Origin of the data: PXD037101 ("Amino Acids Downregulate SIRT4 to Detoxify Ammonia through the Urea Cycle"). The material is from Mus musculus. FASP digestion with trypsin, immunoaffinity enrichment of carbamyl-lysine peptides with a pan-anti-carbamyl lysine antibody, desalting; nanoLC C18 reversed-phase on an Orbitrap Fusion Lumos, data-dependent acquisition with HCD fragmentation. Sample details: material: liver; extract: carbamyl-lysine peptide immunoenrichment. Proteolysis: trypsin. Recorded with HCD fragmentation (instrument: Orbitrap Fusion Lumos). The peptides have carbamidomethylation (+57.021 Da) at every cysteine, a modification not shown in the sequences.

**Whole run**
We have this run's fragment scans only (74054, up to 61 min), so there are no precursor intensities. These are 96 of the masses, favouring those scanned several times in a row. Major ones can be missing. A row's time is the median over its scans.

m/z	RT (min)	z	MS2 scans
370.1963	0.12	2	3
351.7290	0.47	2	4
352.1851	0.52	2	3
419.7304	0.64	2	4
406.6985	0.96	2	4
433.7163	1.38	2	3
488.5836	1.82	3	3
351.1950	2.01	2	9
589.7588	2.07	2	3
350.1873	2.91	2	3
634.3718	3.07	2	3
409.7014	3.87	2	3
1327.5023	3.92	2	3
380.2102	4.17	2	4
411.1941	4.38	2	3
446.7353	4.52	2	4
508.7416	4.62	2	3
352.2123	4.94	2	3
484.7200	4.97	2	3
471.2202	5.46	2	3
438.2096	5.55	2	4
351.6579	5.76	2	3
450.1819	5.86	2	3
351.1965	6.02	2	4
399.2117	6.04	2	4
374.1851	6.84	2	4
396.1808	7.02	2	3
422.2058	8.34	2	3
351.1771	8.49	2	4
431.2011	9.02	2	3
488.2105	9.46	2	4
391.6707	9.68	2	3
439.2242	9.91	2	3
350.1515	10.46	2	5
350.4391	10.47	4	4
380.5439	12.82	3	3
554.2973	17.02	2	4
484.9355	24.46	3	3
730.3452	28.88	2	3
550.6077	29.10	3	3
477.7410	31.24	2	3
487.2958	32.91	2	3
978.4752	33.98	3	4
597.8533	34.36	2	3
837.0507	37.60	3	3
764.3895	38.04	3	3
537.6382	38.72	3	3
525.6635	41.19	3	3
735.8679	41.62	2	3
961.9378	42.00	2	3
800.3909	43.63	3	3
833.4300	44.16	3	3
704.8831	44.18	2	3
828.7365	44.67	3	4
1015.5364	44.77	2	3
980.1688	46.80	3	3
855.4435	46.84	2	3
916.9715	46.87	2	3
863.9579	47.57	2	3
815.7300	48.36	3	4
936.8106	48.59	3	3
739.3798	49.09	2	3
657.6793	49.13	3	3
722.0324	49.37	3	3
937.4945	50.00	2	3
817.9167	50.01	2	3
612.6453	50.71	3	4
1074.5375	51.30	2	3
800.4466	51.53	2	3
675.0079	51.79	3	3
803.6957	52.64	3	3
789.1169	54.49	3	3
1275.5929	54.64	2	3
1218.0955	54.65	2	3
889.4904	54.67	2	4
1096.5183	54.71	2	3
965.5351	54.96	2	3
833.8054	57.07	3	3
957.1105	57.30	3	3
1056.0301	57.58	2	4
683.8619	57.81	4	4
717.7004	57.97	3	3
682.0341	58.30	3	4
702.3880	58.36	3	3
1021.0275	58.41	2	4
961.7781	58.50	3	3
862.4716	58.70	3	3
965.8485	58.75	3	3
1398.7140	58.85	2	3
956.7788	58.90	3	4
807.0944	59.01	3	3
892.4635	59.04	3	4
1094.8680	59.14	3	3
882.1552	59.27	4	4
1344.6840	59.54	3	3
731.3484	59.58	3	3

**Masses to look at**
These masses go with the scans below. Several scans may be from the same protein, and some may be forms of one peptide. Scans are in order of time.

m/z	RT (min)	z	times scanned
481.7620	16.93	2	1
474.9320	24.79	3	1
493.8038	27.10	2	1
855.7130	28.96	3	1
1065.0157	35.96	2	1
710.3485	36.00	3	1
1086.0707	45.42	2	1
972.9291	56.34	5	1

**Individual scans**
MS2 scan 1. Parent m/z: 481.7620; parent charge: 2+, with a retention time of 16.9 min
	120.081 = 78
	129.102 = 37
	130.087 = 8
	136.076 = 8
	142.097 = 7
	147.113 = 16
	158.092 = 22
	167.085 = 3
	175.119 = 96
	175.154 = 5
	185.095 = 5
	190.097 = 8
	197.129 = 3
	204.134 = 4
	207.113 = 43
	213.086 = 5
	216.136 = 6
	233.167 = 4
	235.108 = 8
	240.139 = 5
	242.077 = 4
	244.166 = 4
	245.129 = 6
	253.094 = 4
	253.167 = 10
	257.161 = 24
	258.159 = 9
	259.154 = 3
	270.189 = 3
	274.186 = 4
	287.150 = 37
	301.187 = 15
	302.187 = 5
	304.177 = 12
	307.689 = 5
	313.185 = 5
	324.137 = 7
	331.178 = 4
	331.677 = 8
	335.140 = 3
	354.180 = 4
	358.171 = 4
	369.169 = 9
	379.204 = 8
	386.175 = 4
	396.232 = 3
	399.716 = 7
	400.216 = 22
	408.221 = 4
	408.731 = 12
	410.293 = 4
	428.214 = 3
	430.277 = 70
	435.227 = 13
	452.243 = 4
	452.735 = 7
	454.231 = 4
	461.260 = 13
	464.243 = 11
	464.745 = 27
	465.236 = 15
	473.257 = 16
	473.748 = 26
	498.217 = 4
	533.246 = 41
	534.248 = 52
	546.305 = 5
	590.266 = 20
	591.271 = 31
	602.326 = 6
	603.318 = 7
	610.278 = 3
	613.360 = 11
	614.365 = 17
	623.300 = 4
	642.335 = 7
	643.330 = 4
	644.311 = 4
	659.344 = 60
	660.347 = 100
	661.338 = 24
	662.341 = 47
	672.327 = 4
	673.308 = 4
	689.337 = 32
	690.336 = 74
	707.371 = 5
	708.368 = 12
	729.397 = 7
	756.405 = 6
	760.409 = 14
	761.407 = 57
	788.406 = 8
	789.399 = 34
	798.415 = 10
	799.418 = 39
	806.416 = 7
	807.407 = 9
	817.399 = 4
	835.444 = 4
Peak assignments:
y1 +R 175.119
y2 +V 274.186
y4 +GV 430.277
y6 +GD 602.326
y7 +G 659.344
y8 2+ +R 408.221
b2 +FR 304.177
b5 +GGD 533.246
b6 +G 590.266
b7 +V 689.337
b8 +V 788.406
y1-NH3 158.092
y2-NH3 257.161
y8-NH3 798.415
y8-NH3 2+ 399.716
b2-NH3 287.150
a7 661.338
a8 760.409
internal RGGD 386.175
imm. F 120.081
Likeliest peptide: FRGGDGVVR [99%]
From: 5-oxoprolinase (Oplah, Q8K010)

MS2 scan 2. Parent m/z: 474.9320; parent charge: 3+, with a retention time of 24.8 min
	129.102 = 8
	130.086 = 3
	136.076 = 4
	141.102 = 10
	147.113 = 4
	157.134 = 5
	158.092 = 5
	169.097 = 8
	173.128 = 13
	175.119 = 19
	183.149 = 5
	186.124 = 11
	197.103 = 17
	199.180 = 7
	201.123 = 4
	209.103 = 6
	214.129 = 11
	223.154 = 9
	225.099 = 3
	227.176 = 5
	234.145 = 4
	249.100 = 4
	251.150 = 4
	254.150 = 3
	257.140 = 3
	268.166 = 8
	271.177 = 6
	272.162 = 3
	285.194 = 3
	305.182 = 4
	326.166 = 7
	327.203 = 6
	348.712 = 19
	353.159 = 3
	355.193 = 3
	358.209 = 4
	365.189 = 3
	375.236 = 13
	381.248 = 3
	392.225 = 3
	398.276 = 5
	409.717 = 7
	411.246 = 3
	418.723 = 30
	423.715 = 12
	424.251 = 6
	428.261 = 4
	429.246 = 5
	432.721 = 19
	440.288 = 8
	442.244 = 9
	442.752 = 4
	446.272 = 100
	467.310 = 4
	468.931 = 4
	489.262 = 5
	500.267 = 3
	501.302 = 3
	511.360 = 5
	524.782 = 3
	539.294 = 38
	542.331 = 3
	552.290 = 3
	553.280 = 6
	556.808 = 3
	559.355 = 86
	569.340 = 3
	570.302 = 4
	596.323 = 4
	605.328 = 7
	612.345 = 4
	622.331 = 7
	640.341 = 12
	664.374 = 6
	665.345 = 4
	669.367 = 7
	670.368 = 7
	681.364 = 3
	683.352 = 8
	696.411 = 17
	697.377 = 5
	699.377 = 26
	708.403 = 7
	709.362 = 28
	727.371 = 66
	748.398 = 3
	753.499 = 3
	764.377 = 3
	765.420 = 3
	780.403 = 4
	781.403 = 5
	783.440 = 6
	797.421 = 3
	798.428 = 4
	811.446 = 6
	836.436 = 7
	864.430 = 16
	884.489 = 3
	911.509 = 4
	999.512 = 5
Peak assignments:
y1 +R 175.119
y3 +SI 375.236
y4 +A 446.272
y5 +I 559.355
y6 +H 696.411
y6 2+ 348.712
y7 +S 783.440
y7 2+ 392.225
y8 +T 884.489
y8 2+ 442.752
y9 +D 999.512
y9 2+ 500.267
y10 2+ +L 556.808
y11 2+ +P 605.328
b2 +GR 214.129
b5 +PLD 539.294
b6 +T 640.341
b7 +S 727.371
b8 +H 864.430
b8 2+ 432.721
b9 2+ +I 489.262
b10 2+ +A 524.782
y1-NH3 158.092
y2-NH3 271.177
y3-NH3 358.209
y4-H2O 428.261
y4-NH3 429.246
y5-NH3 542.331
y11-H2O 2+ 596.323
b2-NH3 197.103
b6-H2O 622.331
b7-H2O 709.362
b8-H2O 2+ 423.715
a6 612.345
a7 699.377
a8 836.436
precursor-H2O 3+ 468.931
internal SI-CO 173.128
internal SI 201.123
internal HI-CO 223.154
internal SH 225.099
internal HI 251.150
internal IAS-H2O 254.150
internal IAS 272.162
Likeliest peptide: GRPLDTSHIASIR [99%]
From: 5-oxoprolinase (Oplah, Q8K010)

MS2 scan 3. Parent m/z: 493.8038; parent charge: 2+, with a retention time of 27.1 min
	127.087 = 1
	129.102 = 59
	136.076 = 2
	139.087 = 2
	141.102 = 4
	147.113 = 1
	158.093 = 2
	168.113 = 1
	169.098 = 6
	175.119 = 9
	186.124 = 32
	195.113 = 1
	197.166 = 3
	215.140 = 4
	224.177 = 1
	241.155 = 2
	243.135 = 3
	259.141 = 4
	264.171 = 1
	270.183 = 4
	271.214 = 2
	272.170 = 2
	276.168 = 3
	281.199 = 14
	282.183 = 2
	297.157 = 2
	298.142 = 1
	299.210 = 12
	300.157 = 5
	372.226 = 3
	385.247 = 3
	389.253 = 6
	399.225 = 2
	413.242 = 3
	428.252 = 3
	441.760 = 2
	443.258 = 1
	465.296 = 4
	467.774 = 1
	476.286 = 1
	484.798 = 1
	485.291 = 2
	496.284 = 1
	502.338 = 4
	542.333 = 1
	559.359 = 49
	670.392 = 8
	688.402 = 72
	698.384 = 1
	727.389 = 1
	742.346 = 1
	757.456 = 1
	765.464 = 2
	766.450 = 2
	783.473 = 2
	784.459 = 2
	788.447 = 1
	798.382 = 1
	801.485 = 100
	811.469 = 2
Peak assignments:
y1 +R 175.119
y2 +T 276.168
y3 +L 389.253
y4 +L 502.338
y5 +G 559.359
y6 +E 688.402
y7 +L 801.485
y8 2+ +K 465.296
b2 +GK 186.124
b3 +L 299.210
b4 +E 428.252
y1-NH3 158.093
y2-NH3 259.141
y3-NH3 372.226
y5-NH3 542.333
y6-H2O 670.392
y7-H2O 783.473
y7-NH3 784.459
b2-H2O 168.113
b2-NH3 169.098
b3-H2O 281.199
b3-NH3 282.183
a3 271.214
precursor-H2O 2+ 484.798
precursor-NH3 2+ 485.291
internal LT 215.140
internal LE 243.135
internal LEG 300.157
internal GLLT 385.247
internal LEGL 413.242
Likeliest peptide: GKLEGLLTR [99%]
From: 5-oxoprolinase (Oplah, Q8K010)

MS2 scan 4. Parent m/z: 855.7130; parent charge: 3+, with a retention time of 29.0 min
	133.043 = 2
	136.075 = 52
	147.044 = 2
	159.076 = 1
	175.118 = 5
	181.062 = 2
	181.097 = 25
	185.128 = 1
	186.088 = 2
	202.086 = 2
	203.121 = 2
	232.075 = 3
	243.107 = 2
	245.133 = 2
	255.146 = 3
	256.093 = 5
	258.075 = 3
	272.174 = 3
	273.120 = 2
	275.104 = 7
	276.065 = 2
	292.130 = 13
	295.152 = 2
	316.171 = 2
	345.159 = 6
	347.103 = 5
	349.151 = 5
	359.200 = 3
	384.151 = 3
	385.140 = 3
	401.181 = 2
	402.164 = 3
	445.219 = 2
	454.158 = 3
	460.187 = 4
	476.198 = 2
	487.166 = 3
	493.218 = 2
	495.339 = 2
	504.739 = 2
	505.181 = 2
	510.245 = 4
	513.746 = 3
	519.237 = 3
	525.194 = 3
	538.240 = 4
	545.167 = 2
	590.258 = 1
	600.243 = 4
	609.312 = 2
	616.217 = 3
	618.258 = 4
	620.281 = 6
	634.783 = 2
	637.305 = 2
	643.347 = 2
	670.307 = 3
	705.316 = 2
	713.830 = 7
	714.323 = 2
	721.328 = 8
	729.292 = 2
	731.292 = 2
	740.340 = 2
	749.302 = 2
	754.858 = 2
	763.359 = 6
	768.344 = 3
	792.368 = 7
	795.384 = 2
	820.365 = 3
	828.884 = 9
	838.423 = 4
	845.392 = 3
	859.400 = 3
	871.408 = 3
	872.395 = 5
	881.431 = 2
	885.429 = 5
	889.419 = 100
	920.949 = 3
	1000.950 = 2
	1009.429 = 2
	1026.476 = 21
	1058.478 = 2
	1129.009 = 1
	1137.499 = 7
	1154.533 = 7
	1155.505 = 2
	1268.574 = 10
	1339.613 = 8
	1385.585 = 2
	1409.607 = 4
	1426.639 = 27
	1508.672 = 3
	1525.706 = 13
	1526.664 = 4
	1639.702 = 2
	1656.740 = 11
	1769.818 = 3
Peak assignments:
y1 +R 175.118
y2 +P 272.174
y3 +S 359.200
y4 +C 519.237
y5 +T 620.281
y6 +T 721.328
y7 +A 792.368
y8 +P 889.419
y8 2+ 445.219
y9 +H 1026.476
y9 2+ 513.746
y10 +Q 1154.533
y11 +N 1268.574
y11 2+ 634.783
y12 +A 1339.613
y12 2+ 670.307
y13 +S 1426.639
y13 2+ 713.830
y14 +V 1525.706
y14 2+ 763.359
y15 +M 1656.740
y15 2+ 828.884
y16 +L 1769.818
y16 2+ 885.429
y17 2+ +A 920.949
y18 2+ +C 1000.950
y19 2+ +D 1058.478
y21 2+ +GT 1137.499
b2 +YQ 292.130
b3 +G 349.151
y2-NH3 255.146
y8-H2O 871.408
y8-NH3 872.395
y9-H2O 2+ 504.739
y13-NH3 1409.607
y13-NH3 2+ 705.316
y14-NH3 1508.672
y14-NH3 2+ 754.858
y15-NH3 1639.702
y15-NH3 2+ 820.365
y21-NH3 2+ 1129.009
b2-NH3 275.104
internal GT 159.076
internal AL 185.128
internal QG 186.088
internal CA 232.075
internal NQ 243.107
internal LM 245.133
internal SAN 273.120
internal DC 276.065
internal ALM 316.171
internal CAL 345.159
internal DCA 347.103
internal QGTD 402.164
internal DCAL 460.187
internal CALM 476.198
internal PATTCS 618.258
imm. C(cam) 133.043
imm. Y 136.075
Likeliest peptide: YQGTDCALMVSANQHPATTCSPR [99%]
From: 5-oxoprolinase (Oplah, Q8K010)

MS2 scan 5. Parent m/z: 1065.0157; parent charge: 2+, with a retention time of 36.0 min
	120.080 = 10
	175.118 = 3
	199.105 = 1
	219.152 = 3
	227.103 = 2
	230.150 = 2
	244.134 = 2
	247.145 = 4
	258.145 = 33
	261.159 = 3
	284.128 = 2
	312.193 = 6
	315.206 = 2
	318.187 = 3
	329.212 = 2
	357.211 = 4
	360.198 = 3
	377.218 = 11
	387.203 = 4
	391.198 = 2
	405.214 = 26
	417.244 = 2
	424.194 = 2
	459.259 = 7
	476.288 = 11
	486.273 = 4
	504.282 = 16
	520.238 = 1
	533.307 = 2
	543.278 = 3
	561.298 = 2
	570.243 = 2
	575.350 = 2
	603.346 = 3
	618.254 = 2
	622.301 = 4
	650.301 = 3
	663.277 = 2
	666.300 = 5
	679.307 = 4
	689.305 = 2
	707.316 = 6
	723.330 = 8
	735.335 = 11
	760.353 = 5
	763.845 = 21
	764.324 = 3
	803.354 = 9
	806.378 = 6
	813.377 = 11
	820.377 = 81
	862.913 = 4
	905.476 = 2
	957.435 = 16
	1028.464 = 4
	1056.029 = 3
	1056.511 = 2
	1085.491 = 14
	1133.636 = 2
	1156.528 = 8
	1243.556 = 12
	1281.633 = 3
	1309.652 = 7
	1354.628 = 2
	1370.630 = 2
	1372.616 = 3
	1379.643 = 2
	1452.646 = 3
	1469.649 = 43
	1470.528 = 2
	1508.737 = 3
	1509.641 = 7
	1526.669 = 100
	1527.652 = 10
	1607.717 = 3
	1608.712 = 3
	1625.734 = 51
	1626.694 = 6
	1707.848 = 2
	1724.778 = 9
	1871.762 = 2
Peak assignments:
y1 +R 175.118
y5 666.300
y6 +G 723.330
y7 +P 820.377
y8 +H 957.435
y9 +A 1028.464
y10 +G 1085.491
y11 +A 1156.528
y12 +S 1243.556
y13 +E 1372.616
y14 +P 1469.649
y14 2+ 735.335
y15 +G 1526.669
y15 2+ 763.845
y16 +V 1625.734
y16 2+ 813.377
y17 2+ +V 862.913
b3 +SGL 258.145
b4 +F 405.214
b5 +V 504.282
b6 +V 603.346
b14 1309.652
y7-NH3 803.354
y14-NH3 1452.646
y15-NH3 1509.641
y16-H2O 1607.717
y16-NH3 1608.712
b4-H2O 387.203
b5-H2O 486.273
a3 230.150
a4 377.218
a5 476.288
precursor-NH3 2+ 1056.511
internal PE-CO 199.105
internal PE 227.103
internal FV 247.145
internal LF 261.159
imm. F 120.080
Likeliest peptide: SGLFVVGPESAGAHPGPACYR [99%]
From: 5-oxoprolinase (Oplah, Q8K010)

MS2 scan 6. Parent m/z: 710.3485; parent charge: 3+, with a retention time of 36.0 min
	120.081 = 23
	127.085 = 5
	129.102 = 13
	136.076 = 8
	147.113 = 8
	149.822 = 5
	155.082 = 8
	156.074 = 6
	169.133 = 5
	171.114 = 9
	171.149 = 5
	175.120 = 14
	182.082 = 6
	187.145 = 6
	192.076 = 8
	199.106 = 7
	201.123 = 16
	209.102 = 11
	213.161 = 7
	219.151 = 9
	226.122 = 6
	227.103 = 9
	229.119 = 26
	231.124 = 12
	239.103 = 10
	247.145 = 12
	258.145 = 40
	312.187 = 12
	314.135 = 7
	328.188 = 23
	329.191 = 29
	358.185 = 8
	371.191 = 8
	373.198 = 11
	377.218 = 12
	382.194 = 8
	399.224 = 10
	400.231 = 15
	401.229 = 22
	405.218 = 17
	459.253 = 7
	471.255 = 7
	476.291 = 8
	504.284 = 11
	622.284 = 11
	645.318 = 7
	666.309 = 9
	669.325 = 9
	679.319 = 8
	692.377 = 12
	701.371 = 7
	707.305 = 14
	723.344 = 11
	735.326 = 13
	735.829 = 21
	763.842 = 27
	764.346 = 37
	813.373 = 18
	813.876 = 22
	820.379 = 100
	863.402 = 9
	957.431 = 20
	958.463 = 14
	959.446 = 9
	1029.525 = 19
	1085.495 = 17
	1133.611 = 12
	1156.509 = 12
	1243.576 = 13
The same neutral mass as scan 5, in a different charge state and at about the same time. The peaks in common include scan 5's y7, y8, y10, y11, y12, y14 2+, y15 2+ and y16 2+.
Peak assignments:
y1 +R 175.120
y5 666.309
y7 +PG 820.379
y8 +H 957.431
y10 +GA 1085.495
y11 +A 1156.509
y12 +S 1243.576
y12 2+ 622.284
y14 2+ +PE 735.326
y15 2+ +G 763.842
y16 2+ +V 813.373
b3 +SGL 258.145
b4 +F 405.218
b5 +V 504.284
a4 377.218
a5 476.291
internal PES 314.135
imm. F 120.081
imm. Y 136.076
y14 2+ isotope 735.829
y15 2+ isotope 764.346
y16 2+ isotope 813.876
Likeliest peptide: SGLFVVGPESAGAHPGPACYR [99%]
From: 5-oxoprolinase (Oplah, Q8K010)

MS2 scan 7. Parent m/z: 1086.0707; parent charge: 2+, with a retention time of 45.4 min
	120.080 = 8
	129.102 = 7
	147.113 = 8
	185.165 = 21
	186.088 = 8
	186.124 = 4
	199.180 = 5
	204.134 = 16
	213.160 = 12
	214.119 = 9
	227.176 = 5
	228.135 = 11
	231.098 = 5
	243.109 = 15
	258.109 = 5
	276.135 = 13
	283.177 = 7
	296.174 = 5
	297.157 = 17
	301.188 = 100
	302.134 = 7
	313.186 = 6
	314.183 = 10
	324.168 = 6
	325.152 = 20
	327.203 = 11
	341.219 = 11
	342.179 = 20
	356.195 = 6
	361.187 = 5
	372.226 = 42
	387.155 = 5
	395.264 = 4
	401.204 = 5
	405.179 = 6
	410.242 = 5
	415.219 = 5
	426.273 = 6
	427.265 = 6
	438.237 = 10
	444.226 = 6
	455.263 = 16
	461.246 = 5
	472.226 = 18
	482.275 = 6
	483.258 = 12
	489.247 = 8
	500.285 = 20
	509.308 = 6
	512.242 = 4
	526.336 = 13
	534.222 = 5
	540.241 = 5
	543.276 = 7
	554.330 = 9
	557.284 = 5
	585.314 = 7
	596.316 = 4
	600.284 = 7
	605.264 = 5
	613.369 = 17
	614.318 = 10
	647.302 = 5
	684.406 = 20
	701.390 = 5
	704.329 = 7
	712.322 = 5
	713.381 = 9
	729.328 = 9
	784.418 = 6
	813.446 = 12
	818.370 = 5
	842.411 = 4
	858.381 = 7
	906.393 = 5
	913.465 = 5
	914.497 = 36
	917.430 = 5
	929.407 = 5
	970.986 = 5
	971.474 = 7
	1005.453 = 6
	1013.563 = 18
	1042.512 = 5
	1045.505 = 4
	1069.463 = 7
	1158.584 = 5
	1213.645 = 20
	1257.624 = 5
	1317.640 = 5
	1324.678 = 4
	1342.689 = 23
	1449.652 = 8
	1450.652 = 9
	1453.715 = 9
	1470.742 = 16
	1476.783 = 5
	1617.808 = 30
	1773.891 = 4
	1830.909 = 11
Peak assignments:
y1 +K 147.113
y2 +G 204.134
y3 +P 301.188
y4 +A 372.226
y5 +Q 500.285
y6 +L 613.369
y7 +A 684.406
y8 +E 813.446
y9 +T 914.497
y10 +V 1013.563
y12 +EA 1213.645
y13 +E 1342.689
y14 +Q 1470.742
y15 +F 1617.808
y17 +GV 1773.891
y18 +G 1830.909
b2 +LV 213.160
b3 +Q 341.219
b5 +GG 455.263
b6 +V 554.330
b7 +F 701.390
b11 1158.584
y1-H2O 129.102
y2-H2O 186.124
y3-H2O 283.177
y5-NH3 483.258
y13-H2O 1324.678
y14-NH3 1453.715
y19-H2O 2+ 970.986
y19-NH3 2+ 971.474
b5-NH3 438.237
a2 185.165
a5 427.265
a6 526.336
internal QG 186.088
internal GGV 214.119
internal VQ 228.135
internal TE 231.098
internal QGG 243.109
internal QE 258.109
internal FQ 276.135
internal QAP 297.157
internal TEA 302.134
internal ALQ 313.186
internal VQGG 342.179
internal GGVF 361.187
internal QEE 387.155
internal EAVT 401.204
internal FQE 405.179
internal LQAP 410.242
internal TEAL 415.219
internal FQEE 534.222
imm. F 120.080
Likeliest peptide: LVQGGVFQEEAVTEALQAPGK [99%]
From: 5-oxoprolinase (Oplah, Q8K010)

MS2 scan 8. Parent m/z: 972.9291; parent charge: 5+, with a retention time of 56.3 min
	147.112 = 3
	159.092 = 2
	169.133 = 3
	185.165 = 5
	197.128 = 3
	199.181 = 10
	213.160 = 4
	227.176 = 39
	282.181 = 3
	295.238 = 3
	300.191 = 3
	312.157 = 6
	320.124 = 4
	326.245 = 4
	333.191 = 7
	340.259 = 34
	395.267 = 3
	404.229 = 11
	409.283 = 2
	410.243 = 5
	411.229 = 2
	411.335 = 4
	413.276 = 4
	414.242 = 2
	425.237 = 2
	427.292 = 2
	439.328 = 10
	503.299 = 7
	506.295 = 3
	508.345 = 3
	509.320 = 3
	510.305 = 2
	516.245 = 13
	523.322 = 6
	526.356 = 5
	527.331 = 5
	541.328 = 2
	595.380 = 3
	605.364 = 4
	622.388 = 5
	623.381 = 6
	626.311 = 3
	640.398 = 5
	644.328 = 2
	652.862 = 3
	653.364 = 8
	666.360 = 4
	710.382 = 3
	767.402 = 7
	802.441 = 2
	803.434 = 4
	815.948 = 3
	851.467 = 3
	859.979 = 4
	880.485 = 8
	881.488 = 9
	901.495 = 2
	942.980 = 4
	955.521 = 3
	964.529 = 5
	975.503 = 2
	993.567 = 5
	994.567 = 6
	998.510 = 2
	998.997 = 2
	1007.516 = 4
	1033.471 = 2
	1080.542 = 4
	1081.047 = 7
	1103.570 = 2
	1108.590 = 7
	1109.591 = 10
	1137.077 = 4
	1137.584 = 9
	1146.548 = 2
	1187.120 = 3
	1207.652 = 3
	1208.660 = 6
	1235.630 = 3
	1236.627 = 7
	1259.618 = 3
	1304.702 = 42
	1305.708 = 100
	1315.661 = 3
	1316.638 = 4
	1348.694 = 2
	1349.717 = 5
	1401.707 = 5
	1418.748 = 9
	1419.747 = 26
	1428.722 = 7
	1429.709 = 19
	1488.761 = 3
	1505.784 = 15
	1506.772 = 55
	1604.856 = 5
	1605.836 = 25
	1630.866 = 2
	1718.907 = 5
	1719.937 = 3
Peak assignments: -
Likeliest peptide: not identified

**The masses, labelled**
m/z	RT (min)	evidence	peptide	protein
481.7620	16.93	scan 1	FRGGDGVVR	Oplah
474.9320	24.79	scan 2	GRPLDTSHIASIR	Oplah
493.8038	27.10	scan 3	GKLEGLLTR	Oplah
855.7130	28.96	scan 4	YQGTDCALMVSANQHPATTCSPR	Oplah
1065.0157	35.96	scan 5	SGLFVVGPESAGAHPGPACYR	Oplah
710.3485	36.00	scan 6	SGLFVVGPESAGAHPGPACYR	Oplah
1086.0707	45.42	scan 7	LVQGGVFQEEAVTEALQAPGK	Oplah
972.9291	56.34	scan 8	unlabelled	-

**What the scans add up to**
- Scans 1, 2, 3, 4, 5, 6 and 7: 6 peptides of 5-oxoprolinase (Oplah, Q8K010). These scans cover residues 66-78, 174-182, 364-384, 582-604, 886-906 and 1174-1182 of its 1288 residues.